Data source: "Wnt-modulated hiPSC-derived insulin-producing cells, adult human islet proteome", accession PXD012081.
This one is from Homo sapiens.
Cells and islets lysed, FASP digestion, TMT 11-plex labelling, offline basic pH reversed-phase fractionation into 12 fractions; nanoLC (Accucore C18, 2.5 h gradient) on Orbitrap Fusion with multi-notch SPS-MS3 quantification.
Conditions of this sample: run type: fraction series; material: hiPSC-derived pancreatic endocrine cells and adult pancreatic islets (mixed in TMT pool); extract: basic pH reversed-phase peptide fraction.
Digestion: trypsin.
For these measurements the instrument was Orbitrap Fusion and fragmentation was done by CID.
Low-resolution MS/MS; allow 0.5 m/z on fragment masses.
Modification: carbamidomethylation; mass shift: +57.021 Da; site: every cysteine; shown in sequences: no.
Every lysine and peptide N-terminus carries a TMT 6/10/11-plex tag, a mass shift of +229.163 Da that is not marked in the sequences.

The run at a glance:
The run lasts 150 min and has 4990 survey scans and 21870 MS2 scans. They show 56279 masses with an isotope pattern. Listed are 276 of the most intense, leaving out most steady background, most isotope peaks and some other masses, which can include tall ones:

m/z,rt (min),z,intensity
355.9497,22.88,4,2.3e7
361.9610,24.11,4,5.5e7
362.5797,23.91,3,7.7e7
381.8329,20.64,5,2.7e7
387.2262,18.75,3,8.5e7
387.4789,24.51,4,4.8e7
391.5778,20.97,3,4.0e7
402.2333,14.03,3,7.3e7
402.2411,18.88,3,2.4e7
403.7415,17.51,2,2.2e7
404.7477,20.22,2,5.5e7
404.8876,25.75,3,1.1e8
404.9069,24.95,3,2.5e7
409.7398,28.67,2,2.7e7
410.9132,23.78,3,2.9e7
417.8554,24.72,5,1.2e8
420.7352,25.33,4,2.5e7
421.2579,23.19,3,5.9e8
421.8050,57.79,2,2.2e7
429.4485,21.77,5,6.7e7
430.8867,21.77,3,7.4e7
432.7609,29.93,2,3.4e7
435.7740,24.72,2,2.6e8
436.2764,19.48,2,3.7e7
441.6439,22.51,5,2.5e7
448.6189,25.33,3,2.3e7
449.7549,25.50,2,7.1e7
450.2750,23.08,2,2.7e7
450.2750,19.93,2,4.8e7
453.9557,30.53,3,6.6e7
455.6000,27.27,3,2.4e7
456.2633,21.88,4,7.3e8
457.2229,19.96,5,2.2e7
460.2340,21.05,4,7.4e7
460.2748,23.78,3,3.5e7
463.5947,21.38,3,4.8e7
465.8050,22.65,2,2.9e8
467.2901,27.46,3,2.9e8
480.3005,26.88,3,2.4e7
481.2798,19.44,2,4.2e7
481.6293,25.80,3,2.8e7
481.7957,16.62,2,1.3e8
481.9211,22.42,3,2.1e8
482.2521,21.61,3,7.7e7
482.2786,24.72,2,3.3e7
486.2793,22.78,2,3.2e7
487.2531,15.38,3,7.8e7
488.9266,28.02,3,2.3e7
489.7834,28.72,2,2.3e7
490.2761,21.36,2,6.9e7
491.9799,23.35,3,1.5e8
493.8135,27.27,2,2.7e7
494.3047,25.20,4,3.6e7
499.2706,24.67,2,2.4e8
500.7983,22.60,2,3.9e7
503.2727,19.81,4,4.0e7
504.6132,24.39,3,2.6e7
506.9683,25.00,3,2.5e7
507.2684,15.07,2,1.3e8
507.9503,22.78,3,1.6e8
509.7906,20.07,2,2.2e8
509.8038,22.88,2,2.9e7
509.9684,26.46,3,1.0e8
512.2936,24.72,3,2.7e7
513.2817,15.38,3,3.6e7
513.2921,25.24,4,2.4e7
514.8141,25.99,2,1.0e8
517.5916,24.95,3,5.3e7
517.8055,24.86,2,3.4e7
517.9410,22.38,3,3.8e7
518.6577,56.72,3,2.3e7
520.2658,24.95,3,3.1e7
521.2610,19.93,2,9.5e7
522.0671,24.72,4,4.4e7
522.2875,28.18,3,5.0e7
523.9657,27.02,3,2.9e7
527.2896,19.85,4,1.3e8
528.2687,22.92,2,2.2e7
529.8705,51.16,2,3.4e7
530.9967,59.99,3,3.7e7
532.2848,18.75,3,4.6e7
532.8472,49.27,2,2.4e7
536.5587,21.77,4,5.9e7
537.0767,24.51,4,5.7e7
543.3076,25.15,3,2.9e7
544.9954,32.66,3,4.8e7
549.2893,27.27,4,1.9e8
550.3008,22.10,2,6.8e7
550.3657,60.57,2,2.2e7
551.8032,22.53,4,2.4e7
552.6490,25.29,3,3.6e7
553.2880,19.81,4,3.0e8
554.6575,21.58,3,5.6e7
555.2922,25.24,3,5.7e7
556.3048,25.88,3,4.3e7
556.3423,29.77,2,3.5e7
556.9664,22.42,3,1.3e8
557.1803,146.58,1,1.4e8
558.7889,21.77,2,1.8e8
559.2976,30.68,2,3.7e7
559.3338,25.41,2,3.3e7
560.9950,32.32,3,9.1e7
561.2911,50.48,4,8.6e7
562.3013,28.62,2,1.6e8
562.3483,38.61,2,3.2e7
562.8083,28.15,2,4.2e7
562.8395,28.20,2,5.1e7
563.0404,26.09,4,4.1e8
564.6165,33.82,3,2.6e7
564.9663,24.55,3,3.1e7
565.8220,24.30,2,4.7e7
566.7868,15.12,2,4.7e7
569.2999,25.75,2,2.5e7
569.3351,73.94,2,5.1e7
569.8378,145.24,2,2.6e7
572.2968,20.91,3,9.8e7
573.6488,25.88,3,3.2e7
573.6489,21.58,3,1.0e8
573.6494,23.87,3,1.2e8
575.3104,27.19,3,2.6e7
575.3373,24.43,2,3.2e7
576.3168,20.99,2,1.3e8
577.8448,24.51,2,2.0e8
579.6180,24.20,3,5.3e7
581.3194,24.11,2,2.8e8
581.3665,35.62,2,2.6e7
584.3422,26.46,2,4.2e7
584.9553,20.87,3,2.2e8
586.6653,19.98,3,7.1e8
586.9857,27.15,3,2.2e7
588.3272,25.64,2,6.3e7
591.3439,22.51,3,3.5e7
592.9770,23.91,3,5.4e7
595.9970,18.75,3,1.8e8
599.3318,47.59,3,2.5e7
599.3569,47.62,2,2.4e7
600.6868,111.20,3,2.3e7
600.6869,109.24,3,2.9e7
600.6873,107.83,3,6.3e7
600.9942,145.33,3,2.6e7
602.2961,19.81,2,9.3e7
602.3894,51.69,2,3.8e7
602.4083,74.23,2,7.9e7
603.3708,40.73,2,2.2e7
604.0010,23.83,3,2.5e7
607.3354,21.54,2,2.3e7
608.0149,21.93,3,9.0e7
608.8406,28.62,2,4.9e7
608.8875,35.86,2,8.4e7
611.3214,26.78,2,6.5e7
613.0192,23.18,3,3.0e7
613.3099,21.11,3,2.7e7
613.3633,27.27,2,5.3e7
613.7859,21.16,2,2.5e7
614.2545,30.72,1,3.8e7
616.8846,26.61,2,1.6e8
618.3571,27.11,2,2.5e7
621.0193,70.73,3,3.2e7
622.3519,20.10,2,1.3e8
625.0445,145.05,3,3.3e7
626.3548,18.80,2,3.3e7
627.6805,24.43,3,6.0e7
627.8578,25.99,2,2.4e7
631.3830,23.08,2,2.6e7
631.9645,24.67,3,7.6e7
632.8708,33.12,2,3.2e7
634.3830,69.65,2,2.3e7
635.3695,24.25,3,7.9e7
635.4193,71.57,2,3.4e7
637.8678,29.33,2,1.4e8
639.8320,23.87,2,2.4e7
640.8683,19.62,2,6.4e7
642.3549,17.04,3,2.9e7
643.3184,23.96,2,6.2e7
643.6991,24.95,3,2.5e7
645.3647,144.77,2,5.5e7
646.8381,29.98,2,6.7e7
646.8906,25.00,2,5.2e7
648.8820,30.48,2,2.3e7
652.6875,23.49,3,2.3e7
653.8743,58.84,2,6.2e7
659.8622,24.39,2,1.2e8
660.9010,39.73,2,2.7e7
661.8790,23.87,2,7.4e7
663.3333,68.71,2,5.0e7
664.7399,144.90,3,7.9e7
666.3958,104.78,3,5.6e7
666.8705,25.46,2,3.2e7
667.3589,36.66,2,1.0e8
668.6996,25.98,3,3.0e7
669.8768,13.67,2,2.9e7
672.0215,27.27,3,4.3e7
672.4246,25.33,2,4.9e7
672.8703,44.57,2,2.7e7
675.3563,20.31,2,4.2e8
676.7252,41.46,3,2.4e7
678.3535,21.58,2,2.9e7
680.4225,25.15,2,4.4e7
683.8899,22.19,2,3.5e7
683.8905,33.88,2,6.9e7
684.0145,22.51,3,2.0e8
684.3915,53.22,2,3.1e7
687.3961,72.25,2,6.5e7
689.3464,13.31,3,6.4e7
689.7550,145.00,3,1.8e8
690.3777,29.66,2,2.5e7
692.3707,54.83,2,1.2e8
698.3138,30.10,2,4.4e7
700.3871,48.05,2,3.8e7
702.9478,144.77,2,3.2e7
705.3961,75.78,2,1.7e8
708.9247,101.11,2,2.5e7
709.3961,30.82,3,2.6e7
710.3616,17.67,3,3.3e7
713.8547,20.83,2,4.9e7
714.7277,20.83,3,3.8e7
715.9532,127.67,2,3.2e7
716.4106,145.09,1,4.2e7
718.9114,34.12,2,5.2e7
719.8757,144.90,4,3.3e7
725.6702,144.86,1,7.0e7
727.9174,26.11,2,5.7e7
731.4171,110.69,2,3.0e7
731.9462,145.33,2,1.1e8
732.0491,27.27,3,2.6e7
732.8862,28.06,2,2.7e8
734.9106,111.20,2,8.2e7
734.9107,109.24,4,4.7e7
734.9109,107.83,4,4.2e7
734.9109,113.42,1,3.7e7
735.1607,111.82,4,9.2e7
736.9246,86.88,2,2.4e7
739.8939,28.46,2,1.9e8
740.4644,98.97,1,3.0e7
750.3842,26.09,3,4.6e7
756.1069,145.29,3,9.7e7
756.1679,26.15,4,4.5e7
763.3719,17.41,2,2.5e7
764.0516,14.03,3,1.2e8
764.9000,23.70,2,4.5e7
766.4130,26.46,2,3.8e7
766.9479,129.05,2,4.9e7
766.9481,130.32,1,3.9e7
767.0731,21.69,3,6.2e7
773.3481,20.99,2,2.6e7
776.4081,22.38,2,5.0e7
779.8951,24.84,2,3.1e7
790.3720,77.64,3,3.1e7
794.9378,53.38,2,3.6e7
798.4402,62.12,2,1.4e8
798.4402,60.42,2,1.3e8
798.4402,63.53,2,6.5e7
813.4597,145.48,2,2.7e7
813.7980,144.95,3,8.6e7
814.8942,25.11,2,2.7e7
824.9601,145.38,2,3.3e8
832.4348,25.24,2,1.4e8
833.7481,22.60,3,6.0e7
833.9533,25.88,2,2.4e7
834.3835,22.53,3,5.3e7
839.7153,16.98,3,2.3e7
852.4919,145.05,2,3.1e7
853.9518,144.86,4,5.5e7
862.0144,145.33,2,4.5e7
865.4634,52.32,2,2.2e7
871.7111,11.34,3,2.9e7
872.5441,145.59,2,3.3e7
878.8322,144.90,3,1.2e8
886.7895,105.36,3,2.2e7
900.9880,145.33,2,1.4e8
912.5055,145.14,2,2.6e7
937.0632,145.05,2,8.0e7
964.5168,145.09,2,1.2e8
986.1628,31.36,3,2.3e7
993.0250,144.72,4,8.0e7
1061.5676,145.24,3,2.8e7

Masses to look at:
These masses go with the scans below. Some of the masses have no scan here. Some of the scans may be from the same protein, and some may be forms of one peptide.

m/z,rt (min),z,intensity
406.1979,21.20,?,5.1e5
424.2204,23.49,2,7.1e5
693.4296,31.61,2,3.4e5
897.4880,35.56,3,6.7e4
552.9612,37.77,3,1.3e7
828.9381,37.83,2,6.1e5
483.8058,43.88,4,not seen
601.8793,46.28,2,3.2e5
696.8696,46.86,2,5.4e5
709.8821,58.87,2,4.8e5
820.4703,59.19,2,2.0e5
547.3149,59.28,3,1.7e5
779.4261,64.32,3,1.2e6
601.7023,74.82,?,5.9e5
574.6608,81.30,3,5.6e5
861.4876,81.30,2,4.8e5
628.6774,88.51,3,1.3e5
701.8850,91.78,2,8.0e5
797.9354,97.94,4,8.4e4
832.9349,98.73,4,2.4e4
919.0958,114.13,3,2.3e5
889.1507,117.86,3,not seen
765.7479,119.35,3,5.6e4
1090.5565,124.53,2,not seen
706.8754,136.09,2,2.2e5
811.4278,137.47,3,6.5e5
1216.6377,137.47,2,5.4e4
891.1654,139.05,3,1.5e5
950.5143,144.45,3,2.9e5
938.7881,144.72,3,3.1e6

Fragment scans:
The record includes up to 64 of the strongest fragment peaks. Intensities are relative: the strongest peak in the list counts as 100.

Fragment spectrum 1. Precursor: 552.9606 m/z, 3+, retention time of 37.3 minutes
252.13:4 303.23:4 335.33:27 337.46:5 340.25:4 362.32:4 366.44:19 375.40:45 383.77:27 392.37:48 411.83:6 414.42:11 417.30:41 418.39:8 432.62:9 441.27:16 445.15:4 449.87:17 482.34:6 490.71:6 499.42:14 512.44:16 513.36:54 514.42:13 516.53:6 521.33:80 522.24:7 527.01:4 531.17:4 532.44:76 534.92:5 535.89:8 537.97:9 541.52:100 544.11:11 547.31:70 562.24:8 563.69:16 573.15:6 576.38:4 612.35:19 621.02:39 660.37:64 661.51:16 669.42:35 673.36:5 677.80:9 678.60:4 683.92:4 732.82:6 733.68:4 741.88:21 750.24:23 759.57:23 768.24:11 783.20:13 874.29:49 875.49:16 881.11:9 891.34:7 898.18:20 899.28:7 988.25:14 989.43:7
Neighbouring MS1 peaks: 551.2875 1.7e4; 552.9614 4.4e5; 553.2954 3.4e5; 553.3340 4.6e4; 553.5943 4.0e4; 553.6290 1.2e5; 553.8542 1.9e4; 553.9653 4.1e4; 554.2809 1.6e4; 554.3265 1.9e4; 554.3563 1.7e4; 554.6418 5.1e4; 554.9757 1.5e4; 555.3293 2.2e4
Potential peptides:
1. ALVFVDNHDNQR (prob. 0.99)
Peak labels:
303.23  y2
335.33  y5++
392.37  y6++
414.42  b2
417.30  y3
418.39  y3 isotope
449.87  y7++
499.42  y8++
513.36  b3
514.42  b3 isotope
532.44  y4
547.31  p-H2O+++
563.69  b8++ or y9-H2O++
621.02  b9++
660.37  b4
661.51  b4 isotope
669.42  y5
677.80  b10++
741.88  b11++
759.57  b5
783.20  y6

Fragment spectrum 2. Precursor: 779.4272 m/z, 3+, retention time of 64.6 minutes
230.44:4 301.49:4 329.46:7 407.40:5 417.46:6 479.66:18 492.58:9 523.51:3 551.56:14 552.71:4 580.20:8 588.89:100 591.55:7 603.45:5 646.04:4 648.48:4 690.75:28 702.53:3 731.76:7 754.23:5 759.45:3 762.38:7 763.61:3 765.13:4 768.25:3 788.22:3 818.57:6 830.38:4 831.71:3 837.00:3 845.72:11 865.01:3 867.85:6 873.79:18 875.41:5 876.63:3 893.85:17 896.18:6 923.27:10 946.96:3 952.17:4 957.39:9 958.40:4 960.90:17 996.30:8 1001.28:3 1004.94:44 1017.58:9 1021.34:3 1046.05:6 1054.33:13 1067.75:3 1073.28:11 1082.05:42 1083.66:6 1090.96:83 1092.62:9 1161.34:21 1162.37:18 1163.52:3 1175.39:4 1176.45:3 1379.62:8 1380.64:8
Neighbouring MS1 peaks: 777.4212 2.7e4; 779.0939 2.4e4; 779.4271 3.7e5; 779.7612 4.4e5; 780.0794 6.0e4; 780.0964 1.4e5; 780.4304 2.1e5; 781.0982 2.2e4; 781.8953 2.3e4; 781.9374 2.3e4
Potential peptides:
1. VYVGNLGNN[Deamidated]GNKTELER (prob. 0.80)
2. VYVGNLGNNGN[Deamidated]KTELER (prob. 0.20)
The doubt is over which residue is modified.
Peak labels, taking the likeliest candidate:
301.49  a1
329.46  b1
417.46  y3
492.58  b2
591.55  b3
646.04  y9++
648.48  b4
731.76  y11++
788.22  y12++
873.79  y14++
896.18  b13++
923.27  y15++
960.90  b14++
1004.94  y6 or y16++
1082.05  b16++

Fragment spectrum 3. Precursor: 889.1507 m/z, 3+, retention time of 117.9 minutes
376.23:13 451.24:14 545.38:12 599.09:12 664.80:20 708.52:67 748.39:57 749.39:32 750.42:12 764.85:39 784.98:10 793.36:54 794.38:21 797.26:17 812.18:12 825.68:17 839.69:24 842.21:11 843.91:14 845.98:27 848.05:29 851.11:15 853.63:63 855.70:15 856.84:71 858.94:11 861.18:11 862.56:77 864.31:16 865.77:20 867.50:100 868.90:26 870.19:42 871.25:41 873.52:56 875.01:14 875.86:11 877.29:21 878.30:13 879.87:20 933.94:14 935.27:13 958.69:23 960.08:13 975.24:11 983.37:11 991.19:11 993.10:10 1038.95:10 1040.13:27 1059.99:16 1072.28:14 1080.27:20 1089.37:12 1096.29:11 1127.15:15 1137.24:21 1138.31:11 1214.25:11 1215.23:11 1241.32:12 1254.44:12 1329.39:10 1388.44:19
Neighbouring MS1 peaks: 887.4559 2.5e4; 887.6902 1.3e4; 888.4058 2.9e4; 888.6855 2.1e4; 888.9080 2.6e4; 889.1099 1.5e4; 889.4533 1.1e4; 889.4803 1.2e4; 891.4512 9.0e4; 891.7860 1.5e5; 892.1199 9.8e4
Potential peptides:
1. SKTSLNPNDLGPLPPGWEER (prob. 0.90)
Peak labels:
545.38  b6++
708.52  b9++
764.85  b10++
793.36  b11++
842.21  b12++
845.98  y15++
862.56  b4
870.19  y7
975.24  b5
983.37  y8
1080.27  y9
1089.37  b6
1137.24  y10
1138.31  y10 isotope

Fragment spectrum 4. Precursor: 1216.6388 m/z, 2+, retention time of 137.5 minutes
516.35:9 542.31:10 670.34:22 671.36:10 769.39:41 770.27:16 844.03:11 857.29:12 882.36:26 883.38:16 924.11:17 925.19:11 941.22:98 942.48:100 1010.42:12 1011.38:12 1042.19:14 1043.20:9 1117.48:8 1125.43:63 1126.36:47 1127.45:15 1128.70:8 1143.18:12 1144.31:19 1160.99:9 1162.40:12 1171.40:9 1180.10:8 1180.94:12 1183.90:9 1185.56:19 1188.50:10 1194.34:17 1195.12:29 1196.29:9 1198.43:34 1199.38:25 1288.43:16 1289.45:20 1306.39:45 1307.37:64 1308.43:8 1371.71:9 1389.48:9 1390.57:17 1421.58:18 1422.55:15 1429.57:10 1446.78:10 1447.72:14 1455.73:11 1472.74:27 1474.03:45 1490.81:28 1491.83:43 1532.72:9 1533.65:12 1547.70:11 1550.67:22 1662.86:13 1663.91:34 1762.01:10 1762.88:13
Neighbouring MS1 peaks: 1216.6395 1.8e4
Potential peptides:
1. ALQQVIQDYTTPPNEELSR as its M+1 isotope (prob. 0.85)
2. ALQQVIQDYTTPPN[Deamidated]EELSR (prob. 0.10)
A deamidated peptide is hard to tell from a heavier isotope of the unmodified one.
Peak labels, taking the likeliest candidate:
542.31  b3
670.34  b4
671.36  b4 isotope
769.39  b5
770.27  b5 isotope
882.36  b6
883.38  b6 isotope
941.22  y8
1010.42  b7
1042.19  y9
1043.20  y9 isotope
1125.43  b8
1126.36  b8 isotope
1143.18  y10
1288.43  b9 or y11-H2O
1289.45  y11-NH3
1306.39  y11
1371.71  b10-H2O
1389.48  b10
1421.58  y12
1422.55  y12 isotope
1472.74  b11-H2O
1490.81  b11
1662.86  y14

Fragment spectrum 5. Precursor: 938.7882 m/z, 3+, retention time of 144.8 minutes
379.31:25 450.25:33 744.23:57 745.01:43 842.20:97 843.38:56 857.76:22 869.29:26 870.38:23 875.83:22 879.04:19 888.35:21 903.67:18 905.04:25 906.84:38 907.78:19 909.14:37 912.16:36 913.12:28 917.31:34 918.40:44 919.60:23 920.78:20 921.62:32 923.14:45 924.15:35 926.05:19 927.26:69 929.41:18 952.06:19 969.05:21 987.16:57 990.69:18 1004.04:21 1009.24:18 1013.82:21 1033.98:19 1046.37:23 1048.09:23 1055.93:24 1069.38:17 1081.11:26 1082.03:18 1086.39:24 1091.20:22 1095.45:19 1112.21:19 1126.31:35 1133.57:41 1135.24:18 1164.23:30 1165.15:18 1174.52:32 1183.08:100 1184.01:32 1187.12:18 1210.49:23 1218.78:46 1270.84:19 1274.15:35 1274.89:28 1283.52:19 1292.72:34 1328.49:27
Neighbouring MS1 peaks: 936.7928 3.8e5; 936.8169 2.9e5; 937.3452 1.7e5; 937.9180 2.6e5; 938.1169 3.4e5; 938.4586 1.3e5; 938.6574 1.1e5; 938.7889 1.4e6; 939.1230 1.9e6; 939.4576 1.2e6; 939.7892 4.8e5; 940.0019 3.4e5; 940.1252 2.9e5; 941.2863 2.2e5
Potential peptides:
1. NVVDGQPFTNWYDNGSNQVAFGR (prob. 0.60)
Peak labels:
450.25  y4
744.23  b11++
842.20  b6
843.38  b6 isotope
929.41  y16-H2O++
969.05  b15++
987.16  y17++
1069.38  b17++ or b8-NH3
1086.39  b8
1133.57  b18++
1164.23  y11
1165.15  y11 isotope
1183.08  b19++
1218.78  b20++

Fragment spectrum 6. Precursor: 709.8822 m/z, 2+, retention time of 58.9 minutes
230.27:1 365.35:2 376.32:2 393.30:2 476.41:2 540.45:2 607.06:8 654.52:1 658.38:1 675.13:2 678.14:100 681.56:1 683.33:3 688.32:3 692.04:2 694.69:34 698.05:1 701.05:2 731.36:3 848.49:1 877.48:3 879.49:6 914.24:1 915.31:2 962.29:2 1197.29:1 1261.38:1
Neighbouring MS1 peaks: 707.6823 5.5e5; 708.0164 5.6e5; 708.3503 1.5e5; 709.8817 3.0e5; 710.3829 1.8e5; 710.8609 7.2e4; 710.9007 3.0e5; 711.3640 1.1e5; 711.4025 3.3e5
Potential peptides:
1. YM[Oxidation]PQFMK (prob. 0.90)
Peak labels:
376.32  y1
393.30  b1
540.45  b2
654.52  y3
701.05  p-H2O++
879.49  y5

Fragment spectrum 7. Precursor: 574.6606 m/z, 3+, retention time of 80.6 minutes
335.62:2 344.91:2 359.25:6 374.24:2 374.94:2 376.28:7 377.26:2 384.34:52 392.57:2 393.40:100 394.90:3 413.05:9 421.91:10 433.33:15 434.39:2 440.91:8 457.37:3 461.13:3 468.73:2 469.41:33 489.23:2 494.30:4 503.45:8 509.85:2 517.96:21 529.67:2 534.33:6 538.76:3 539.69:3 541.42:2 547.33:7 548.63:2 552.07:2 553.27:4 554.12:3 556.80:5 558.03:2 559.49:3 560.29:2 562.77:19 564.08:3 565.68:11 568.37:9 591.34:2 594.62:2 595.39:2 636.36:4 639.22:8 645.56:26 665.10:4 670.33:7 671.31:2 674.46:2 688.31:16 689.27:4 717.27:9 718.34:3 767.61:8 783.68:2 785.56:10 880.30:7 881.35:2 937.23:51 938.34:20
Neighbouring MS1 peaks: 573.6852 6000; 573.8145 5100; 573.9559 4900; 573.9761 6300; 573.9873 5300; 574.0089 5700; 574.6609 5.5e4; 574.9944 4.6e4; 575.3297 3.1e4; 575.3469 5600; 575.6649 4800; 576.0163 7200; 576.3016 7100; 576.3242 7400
Potential peptides:
1. NILM[Oxidation]YGPPGTGK (prob. 0.99)
Peak labels:
376.28  y1
377.26  y1 isotope
384.34  y6-H2O++
393.40  y6++
421.91  y7++
433.33  y2
434.39  y2 isotope
457.37  b2
469.41  b6++
503.45  y8++
517.96  b7++
534.33  y3
553.27  b3-NH3
591.34  y4
645.56  b10++
670.33  y5-H2O
671.31  y5-H2O isotope
688.31  y5
689.27  y5 isotope
717.27  b4
718.34  b4 isotope
785.56  y6
880.30  b5
881.35  b5 isotope
937.23  b6
938.34  b6 isotope

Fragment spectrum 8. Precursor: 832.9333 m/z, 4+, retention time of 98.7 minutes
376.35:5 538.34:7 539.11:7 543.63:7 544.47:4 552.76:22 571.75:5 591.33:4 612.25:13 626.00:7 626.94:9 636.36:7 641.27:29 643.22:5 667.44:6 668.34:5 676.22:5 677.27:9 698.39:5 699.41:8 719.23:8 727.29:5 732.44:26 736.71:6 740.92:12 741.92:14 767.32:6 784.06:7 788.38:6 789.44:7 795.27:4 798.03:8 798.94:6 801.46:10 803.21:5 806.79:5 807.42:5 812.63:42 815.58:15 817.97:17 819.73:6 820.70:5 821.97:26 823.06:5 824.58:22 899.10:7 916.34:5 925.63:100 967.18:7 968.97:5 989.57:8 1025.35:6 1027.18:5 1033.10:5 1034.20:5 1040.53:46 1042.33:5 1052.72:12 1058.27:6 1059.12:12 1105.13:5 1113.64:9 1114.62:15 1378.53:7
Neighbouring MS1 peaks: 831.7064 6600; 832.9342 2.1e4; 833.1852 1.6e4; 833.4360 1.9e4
Potential peptides:
1. TFIQCSHFTEPENIDTGEKPYK (prob. 0.99)
Peak labels:
376.35  y1
591.33  b3
626.00  b8++
636.36  y3
641.27  y7++
740.92  b10++
789.44  b11++
989.57  y13++
1040.53  y14++
1113.64  y15++

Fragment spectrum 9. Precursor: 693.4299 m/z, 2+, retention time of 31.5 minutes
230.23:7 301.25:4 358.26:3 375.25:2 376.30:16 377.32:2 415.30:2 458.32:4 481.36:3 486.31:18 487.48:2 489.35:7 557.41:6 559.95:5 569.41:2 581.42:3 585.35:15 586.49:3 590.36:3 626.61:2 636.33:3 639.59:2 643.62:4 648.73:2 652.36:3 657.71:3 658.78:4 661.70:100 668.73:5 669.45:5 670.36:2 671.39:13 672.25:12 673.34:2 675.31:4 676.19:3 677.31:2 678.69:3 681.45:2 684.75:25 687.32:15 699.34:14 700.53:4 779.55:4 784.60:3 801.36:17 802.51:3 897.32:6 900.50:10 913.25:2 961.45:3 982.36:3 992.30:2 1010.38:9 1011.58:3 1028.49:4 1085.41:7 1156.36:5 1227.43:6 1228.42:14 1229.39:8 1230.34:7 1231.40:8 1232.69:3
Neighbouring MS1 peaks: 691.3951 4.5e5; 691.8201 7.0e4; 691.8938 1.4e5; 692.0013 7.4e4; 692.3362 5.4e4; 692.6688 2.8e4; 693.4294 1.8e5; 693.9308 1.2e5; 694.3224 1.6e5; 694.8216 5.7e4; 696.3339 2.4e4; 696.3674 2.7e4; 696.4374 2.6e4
Potential peptides:
1. AGQVNPTIK (prob. 0.99)
Peak labels:
301.25  b1
376.30  y1
377.32  y1 isotope
458.32  a3
486.31  b3
487.48  b3 isotope
489.35  y2
585.35  b4
586.49  b4 isotope
590.36  y3
669.45  y4-H2O
671.39  a5
681.45  b5-H2O
687.32  y4
699.34  b5
700.53  b5 isotope
801.36  y5
802.51  y5 isotope
897.32  b7
900.50  y6
1010.38  b8
1028.49  y7

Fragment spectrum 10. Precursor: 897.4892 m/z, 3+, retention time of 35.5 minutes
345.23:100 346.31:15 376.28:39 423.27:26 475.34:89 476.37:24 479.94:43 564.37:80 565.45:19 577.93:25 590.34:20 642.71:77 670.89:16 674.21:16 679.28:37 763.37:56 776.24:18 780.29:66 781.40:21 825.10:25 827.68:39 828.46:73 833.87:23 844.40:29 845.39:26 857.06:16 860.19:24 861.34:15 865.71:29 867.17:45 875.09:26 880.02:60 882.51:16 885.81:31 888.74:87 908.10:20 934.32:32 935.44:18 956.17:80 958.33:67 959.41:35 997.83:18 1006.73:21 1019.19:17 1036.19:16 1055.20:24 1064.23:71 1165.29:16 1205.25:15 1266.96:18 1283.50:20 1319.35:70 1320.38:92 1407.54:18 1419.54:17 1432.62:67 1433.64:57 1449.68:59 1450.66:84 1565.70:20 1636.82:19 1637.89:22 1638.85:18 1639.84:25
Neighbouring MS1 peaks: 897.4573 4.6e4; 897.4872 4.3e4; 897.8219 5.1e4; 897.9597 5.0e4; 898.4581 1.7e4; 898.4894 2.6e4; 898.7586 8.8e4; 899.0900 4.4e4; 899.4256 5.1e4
Potential peptides:
1. EKEIPVEGGQEQQTDSTK (prob. 0.99)
Peak labels:
376.28  y1
423.27  b3++
479.94  b4++
564.37  y3
565.45  y3 isotope
577.93  b6++
642.71  b7++
670.89  b8++
679.28  y4
763.37  b10++
780.29  y5
781.40  y5 isotope
827.68  b11++
867.17  y14++
956.17  b13++
958.33  b4
959.41  b4 isotope
1006.73  b14++
1055.20  b15-H2O++
1064.23  b15++
1165.29  y8
1283.50  b7
1407.54  y11
1636.82  b11-H2O

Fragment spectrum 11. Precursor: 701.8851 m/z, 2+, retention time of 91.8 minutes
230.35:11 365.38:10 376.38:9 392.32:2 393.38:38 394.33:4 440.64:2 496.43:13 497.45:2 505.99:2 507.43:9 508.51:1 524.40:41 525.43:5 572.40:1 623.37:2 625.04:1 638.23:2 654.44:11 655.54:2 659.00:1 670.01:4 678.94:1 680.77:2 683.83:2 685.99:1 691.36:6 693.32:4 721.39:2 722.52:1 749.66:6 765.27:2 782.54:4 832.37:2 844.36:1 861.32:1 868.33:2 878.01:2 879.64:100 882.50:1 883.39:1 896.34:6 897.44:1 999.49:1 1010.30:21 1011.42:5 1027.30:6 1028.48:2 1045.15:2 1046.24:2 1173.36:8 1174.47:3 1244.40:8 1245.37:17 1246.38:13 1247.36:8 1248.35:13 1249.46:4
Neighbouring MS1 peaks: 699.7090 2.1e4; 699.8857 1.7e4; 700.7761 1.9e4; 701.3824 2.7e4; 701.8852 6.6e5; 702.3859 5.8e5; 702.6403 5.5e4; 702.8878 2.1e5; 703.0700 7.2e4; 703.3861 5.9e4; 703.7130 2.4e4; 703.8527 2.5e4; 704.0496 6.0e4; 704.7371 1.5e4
Against scan 6, this peptide measures about 15.99 Da lighter. Recurring here: scan 6's b1, y1, y3 and y5. Moved by the same mass: that scan's b2 to 524.40.
Potential peptides:
1. YMPQFMK (prob. 0.99)
Peak labels:
365.38  a1
376.38  y1
393.38  b1
394.33  b1 isotope
496.43  a2
507.43  y2
508.51  y2 isotope
524.40  b2
525.43  b2 isotope
654.44  y3
655.54  y3 isotope
749.66  b4
782.54  y4
879.64  y5

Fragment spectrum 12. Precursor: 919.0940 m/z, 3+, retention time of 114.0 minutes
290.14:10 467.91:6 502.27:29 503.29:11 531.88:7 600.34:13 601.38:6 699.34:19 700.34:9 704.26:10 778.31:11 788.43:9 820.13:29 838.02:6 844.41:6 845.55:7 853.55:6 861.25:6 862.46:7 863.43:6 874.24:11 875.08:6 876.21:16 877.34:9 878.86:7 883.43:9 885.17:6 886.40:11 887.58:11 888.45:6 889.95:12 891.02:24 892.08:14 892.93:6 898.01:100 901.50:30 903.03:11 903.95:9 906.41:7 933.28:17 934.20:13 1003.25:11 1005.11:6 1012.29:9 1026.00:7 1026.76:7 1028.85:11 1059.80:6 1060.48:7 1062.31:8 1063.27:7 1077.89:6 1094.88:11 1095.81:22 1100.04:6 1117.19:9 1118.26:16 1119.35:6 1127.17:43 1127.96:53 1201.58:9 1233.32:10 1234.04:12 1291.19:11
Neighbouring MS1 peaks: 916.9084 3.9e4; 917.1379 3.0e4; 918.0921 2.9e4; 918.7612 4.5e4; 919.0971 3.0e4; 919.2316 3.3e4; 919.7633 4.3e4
Potential peptides:
1. LQEVPHEGPM[Oxidation]CDLLWSDPDDR as its M+1 isotope (prob. 0.90)
Peak labels:
290.14  y2
502.27  y4 or y8++
531.88  b7++
600.34  b3
601.38  b3 isotope
699.34  b4
700.34  b4 isotope
704.26  y6
778.31  b5-H2O
820.13  b12++
876.21  b13++
933.28  b14++ or b6
1003.25  y8
1026.00  b15++
1028.85  y17++
1060.48  b16-H2O++
1062.31  b7
1063.27  b7 isotope
1077.89  y18++
1127.17  b17++
1233.32  b19++

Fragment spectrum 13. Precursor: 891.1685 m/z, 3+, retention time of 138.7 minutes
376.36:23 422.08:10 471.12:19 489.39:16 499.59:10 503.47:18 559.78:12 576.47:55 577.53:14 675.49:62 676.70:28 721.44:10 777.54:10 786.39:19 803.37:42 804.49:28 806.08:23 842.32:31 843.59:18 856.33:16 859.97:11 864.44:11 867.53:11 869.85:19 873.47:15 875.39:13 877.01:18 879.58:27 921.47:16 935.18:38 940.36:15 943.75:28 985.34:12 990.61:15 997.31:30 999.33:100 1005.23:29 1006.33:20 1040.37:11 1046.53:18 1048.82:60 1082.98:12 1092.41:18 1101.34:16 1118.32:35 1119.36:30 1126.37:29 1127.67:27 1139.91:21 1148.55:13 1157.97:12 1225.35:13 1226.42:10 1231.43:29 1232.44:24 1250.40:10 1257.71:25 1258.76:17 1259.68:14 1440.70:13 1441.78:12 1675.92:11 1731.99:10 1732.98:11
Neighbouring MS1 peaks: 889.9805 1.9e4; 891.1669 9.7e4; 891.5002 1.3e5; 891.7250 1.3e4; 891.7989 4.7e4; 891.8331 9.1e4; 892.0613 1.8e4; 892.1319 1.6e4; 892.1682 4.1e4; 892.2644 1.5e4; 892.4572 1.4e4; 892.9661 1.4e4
Potential peptides:
1. QINQEYLISQVEGHQVSLK (prob. 0.99)
Peak labels:
471.12  b2 or y2-H2O
489.39  y2
576.47  y3
577.53  y3 isotope
675.49  y4
777.54  y12++
786.39  y5-NH3
803.37  y5
804.49  y5 isotope
842.32  b5
935.18  b14++
940.36  y6
997.31  y7
999.33  b15++
1005.23  b6
1006.33  b6 isotope
1048.82  b16++
1082.98  b17-H2O++
1101.34  b7-NH3 or y17++
1118.32  b7
1119.36  b7 isotope
1126.37  y8
1148.55  b18++ or y18-H2O++
1157.97  y18++
1225.35  y9
1226.42  y9 isotope
1231.43  b8
1232.44  b8 isotope
1440.70  y11
1441.78  y11 isotope

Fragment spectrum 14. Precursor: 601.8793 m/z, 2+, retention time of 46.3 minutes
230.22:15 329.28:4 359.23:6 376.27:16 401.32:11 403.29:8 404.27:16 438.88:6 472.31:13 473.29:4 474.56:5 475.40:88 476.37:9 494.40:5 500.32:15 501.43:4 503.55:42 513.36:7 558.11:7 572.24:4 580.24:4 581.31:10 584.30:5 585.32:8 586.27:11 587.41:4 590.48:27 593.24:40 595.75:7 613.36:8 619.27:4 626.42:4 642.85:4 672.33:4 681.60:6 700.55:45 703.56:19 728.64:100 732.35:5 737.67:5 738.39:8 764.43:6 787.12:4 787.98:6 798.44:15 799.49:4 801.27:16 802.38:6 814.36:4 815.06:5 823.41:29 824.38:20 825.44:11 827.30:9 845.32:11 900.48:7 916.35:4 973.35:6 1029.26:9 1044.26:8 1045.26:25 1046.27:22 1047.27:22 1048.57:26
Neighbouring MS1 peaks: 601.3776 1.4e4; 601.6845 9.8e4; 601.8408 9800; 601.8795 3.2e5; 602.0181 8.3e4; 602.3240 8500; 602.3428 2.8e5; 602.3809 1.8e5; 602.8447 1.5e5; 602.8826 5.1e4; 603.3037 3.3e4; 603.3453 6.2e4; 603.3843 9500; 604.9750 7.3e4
Potential peptides:
1. GNVLDVK (prob. 0.99)
Peak labels:
359.23  y1-NH3
376.27  y1
401.32  b2
472.31  a3
475.40  y2
476.37  y2 isotope
500.32  b3
501.43  b3 isotope
590.48  y3
593.24  p-H2O++
613.36  b4
703.56  y4
728.64  b5

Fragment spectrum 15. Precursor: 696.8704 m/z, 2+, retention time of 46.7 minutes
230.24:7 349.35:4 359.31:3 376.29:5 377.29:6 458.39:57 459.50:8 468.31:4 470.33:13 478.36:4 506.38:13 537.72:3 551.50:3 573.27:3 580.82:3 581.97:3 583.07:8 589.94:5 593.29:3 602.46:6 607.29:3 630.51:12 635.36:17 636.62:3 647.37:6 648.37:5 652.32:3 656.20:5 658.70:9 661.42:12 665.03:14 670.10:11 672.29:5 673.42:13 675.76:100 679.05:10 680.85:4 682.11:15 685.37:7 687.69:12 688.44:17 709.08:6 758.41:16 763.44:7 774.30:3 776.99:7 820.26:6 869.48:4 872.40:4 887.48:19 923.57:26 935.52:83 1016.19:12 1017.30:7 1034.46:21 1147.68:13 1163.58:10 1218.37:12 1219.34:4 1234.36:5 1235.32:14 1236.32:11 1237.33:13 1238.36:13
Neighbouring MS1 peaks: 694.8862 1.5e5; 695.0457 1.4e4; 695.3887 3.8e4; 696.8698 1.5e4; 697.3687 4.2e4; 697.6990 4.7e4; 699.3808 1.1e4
Potential peptides:
1. FEEGQDVLAR (prob. 0.98)
Peak labels:
349.35  a1
359.31  y3
377.29  b1
458.39  y4
459.50  y4 isotope
478.36  a2
506.38  b2
573.27  y5
607.29  a3
635.36  b3
687.69  p-H2O++
758.41  y7
820.26  b5
869.48  y8-H2O
887.48  y8
935.52  b6
1034.46  b7
1147.68  b8

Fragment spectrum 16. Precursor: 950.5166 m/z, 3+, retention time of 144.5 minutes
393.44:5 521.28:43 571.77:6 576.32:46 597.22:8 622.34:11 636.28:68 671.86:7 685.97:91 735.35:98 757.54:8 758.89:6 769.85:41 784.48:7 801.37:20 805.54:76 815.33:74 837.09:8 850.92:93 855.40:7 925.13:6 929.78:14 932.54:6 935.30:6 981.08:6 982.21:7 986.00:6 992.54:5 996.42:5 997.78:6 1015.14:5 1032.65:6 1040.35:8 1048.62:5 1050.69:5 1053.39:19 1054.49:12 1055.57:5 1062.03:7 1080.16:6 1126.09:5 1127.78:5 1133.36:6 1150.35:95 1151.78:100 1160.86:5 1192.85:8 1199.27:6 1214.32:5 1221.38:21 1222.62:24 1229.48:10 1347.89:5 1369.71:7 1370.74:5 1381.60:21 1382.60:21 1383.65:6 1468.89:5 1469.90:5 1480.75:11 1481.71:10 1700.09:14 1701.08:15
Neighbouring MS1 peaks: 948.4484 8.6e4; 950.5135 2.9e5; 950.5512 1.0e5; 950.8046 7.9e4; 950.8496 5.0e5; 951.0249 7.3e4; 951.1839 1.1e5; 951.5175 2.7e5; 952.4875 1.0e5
Potential peptides:
1. AKVPADTEVVCAPPTAYIDFAR (prob. 0.99)
Peak labels:
521.28  b6++
636.28  b8++
735.35  b10++
757.54  b3
784.48  y6
815.33  b11++
850.92  b12++
855.40  y7
1053.39  y9
1054.49  y9 isotope
1150.35  y10
1221.38  y11
1229.48  b19++
1369.71  b9
1370.74  b9 isotope
1381.60  y12
1382.60  y12 isotope
1468.89  b10
1469.90  b10 isotope
1480.75  y13
1481.71  y13 isotope
1700.09  b12
1701.08  b12 isotope

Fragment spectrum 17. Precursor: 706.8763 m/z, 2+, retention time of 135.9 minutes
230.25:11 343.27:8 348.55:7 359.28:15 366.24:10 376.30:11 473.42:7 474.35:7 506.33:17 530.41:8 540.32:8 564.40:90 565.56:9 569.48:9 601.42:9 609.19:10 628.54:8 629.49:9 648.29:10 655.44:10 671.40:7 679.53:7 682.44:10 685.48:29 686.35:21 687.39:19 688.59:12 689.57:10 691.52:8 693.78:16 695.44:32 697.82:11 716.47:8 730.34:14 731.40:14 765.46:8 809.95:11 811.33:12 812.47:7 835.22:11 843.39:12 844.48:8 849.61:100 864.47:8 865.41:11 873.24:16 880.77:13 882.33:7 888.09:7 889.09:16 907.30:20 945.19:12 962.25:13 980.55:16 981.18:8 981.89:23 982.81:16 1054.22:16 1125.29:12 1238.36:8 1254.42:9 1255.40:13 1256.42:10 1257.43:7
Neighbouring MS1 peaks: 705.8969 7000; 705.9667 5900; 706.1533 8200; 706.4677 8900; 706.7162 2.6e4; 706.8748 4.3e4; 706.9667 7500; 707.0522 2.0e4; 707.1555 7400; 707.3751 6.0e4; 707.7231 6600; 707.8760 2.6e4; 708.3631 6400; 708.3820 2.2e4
Potential peptides:
1. EFPMDLYIR (prob. 0.99)
Peak labels:
359.28  b1
506.33  b2
564.40  y4
565.56  y4 isotope
679.53  y5
697.82  p-H2O++
849.61  b5
907.30  y7
962.25  b6
1238.36  b8

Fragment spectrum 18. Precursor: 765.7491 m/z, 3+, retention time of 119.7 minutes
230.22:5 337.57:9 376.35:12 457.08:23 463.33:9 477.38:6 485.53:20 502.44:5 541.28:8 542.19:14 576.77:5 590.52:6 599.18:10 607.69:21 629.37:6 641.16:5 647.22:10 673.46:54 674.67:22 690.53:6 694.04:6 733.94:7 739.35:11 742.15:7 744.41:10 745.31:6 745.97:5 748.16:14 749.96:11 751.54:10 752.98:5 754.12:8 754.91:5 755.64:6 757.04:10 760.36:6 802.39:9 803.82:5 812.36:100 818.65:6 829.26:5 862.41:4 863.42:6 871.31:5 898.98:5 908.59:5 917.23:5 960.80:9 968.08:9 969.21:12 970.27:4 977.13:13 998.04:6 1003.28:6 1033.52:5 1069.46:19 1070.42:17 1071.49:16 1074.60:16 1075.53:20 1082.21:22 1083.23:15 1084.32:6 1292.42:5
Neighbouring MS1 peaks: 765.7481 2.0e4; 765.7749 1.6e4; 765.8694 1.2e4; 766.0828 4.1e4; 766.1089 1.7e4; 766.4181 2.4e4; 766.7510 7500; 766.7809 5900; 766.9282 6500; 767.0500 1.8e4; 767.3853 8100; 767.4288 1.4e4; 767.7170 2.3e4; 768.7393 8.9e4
Potential peptides:
1. ETSFQM[Oxidation]LPISNEPISK (prob. 0.99)
Peak labels:
376.35  y1
463.33  y2
607.69  y9++
647.22  b9++
673.46  y4
690.53  b10++
802.39  y5
812.36  b12++
969.21  y15++ or b6
1003.28  y7
1082.21  b7
1083.23  b7 isotope
1292.42  b9

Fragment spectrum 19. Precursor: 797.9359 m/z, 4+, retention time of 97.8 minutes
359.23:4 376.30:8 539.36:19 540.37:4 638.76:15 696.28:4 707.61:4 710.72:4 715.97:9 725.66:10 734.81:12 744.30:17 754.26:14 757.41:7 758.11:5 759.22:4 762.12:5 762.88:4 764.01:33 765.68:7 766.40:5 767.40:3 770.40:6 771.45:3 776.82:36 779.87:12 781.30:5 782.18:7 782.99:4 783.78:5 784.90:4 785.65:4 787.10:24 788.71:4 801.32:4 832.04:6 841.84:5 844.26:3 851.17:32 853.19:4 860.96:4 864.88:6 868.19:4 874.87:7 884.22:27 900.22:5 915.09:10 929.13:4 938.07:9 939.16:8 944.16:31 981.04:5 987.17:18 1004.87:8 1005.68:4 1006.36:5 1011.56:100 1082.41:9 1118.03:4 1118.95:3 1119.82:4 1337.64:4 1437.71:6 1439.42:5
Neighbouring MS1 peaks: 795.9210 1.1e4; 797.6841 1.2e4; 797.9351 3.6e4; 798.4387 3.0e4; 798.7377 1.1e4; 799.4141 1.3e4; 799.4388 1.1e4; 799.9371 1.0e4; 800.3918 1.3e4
Potential peptides: no reliable match

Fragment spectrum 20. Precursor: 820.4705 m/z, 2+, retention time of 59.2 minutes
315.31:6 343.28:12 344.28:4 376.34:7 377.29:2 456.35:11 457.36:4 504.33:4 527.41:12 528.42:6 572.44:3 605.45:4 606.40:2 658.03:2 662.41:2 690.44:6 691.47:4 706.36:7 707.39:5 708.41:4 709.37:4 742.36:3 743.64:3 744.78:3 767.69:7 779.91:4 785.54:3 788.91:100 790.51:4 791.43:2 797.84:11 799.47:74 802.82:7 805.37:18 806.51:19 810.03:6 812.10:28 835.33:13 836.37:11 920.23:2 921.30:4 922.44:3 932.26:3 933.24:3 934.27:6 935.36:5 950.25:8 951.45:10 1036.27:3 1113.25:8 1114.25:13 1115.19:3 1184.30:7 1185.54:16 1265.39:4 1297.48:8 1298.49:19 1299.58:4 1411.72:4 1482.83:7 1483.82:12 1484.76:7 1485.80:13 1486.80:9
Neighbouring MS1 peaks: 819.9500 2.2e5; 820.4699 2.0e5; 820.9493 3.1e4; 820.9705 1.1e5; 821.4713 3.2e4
Potential peptides:
1. ILAYDETTQK (prob. 0.99)
Peak labels:
315.31  a1
343.28  b1
376.34  y1
377.29  y1 isotope
456.35  b2
457.36  b2 isotope
504.33  y2
527.41  b3
605.45  y3
662.41  a4
690.44  b4
706.36  y4
805.37  b5
835.33  y5
932.26  y6-H2O
934.27  b6
935.36  b6 isotope
950.25  y6
1297.48  y9

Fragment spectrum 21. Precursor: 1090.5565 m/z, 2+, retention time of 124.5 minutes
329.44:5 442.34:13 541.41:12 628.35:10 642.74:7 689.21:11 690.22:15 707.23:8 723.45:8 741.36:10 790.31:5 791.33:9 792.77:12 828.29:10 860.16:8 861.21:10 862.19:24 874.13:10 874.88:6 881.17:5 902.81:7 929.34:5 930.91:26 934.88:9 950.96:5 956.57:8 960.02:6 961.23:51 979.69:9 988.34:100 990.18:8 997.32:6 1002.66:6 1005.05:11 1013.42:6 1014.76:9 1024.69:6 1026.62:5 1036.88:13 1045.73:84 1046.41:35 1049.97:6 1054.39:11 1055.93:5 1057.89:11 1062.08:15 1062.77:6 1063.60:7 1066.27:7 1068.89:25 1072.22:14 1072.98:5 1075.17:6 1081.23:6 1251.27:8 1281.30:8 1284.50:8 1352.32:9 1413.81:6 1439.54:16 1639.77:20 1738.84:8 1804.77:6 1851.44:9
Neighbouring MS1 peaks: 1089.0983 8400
Potential peptides:
1. VLVSLSAGGRDEGNYLDDA (prob. 0.99)
Peak labels:
442.34  b2
541.41  b3
628.35  b4
723.45  b5-H2O
741.36  b5
828.29  b6
930.91  b16++
956.57  b8
988.34  b17++
1013.42  b9
1045.73  b18++
1281.30  y12
1284.50  b11
1352.32  y13
1413.81  b12
1439.54  y14
1639.77  y16
1738.84  y17

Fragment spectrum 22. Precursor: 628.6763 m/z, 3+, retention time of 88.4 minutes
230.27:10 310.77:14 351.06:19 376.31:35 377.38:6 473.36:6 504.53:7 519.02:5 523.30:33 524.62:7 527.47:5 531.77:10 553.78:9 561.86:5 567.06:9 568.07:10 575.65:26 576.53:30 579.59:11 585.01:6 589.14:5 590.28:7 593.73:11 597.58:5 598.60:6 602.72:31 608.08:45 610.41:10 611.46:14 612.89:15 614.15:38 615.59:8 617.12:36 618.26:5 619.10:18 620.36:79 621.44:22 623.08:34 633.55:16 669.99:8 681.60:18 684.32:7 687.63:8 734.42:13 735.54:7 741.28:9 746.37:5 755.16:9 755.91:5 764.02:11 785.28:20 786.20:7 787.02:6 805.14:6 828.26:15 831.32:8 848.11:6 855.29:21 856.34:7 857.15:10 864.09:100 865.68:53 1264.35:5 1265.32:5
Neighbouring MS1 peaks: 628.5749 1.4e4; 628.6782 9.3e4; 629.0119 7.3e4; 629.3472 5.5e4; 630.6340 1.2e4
Potential peptides:
1. WREFSTNNPFK (prob. 0.99)
Peak labels:
310.77  y3++
351.06  b3++
376.31  y1
377.38  y1 isotope
523.30  y2
567.06  b7-H2O++
575.65  b7++
620.36  y3
621.44  y3 isotope
623.08  p-H2O+++
681.60  b9++
684.32  b3-NH3
734.42  y4
735.54  y4 isotope
755.16  b10++

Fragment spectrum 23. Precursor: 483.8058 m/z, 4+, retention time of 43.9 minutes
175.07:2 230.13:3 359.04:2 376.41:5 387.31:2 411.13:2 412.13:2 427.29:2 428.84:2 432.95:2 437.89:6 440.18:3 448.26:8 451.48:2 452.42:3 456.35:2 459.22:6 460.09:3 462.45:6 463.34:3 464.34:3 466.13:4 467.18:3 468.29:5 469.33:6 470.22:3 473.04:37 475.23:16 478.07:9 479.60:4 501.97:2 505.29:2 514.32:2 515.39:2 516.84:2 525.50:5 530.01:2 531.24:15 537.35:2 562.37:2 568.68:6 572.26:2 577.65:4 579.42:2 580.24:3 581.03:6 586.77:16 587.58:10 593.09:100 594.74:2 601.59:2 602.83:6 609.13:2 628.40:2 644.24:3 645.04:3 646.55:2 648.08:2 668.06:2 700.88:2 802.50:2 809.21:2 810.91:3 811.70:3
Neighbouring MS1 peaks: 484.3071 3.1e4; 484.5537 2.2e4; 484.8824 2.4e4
Potential peptides:
1. EKGTWVQLKR (prob. 0.90)
Peak labels:
531.24  b5++
586.77  b9+++
700.88  b8++

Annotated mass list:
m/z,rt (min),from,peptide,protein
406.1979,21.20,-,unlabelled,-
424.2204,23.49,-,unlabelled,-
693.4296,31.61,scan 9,AGQVNPTIK,DPP10
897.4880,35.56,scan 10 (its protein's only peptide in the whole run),EKEIPVEGGQEQQTDSTK,RASAL2 (rests on one peptide)
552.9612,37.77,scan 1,ALVFVDNHDNQR,AMY2A (or a close relative)
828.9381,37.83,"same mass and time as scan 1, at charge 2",ALVFVDNHDNQR,AMY2A (or a close relative)
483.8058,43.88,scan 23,EKGTWVQLKR,RPL21
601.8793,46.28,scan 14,GNVLDVK,CORO2A
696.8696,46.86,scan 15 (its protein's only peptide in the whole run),FEEGQDVLAR,MTF2 (rests on one peptide)
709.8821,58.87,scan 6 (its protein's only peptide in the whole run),YM[Oxidation]PQFMK,REXO2 (rests on one peptide)
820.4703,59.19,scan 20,ILAYDETTQK,DPP10
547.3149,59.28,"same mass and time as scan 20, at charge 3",ILAYDETTQK,DPP10
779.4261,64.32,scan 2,VYVGNLGNN[Deamidated]GNKTELER (site uncertain),SRSF3
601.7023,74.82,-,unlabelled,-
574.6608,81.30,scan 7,NILM[Oxidation]YGPPGTGK,ATAD3A
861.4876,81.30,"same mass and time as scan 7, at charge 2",NILM[Oxidation]YGPPGTGK,ATAD3A
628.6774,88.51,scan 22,WREFSTNNPFK,CHD4
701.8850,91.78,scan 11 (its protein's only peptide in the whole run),YMPQFMK,REXO2 (rests on one peptide)
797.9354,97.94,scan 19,unlabelled,-
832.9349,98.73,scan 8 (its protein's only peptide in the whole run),TFIQCSHFTEPENIDTGEKPYK,ZNF195 (rests on one peptide)
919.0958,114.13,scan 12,LQEVPHEGPM[Oxidation]CDLLWSDPDDR as its M+1 isotope,PPP2CB (or a close relative)
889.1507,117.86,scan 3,SKTSLNPNDLGPLPPGWEER,NEDD4L
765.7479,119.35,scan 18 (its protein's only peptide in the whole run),ETSFQM[Oxidation]LPISNEPISK,FLRT3 (rests on one peptide)
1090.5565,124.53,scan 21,VLVSLSAGGRDEGNYLDDA,ANXA4
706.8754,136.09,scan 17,EFPMDLYIR,ARMH3
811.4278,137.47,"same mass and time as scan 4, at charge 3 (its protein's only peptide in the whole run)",ALQQVIQDYTTPPNEELSR as its M+1 isotope,EIF2B4 (rests on one peptide)
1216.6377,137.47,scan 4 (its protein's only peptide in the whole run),ALQQVIQDYTTPPNEELSR as its M+1 isotope,EIF2B4 (rests on one peptide)
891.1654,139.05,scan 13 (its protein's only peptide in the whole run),QINQEYLISQVEGHQVSLK,TPRKB (rests on one peptide)
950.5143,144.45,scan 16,AKVPADTEVVCAPPTAYIDFAR,TPI1
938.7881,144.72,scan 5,NVVDGQPFTNWYDNGSNQVAFGR (uncertain),"AMY2A (or a close relative), if the peptide is right"

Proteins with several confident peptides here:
- Scans 9 and 20: 2 peptides of Inactive dipeptidyl peptidase 10 (DPP10, Q8N608). These scans cover residues 285-293 and 428-437 of its 796 residues.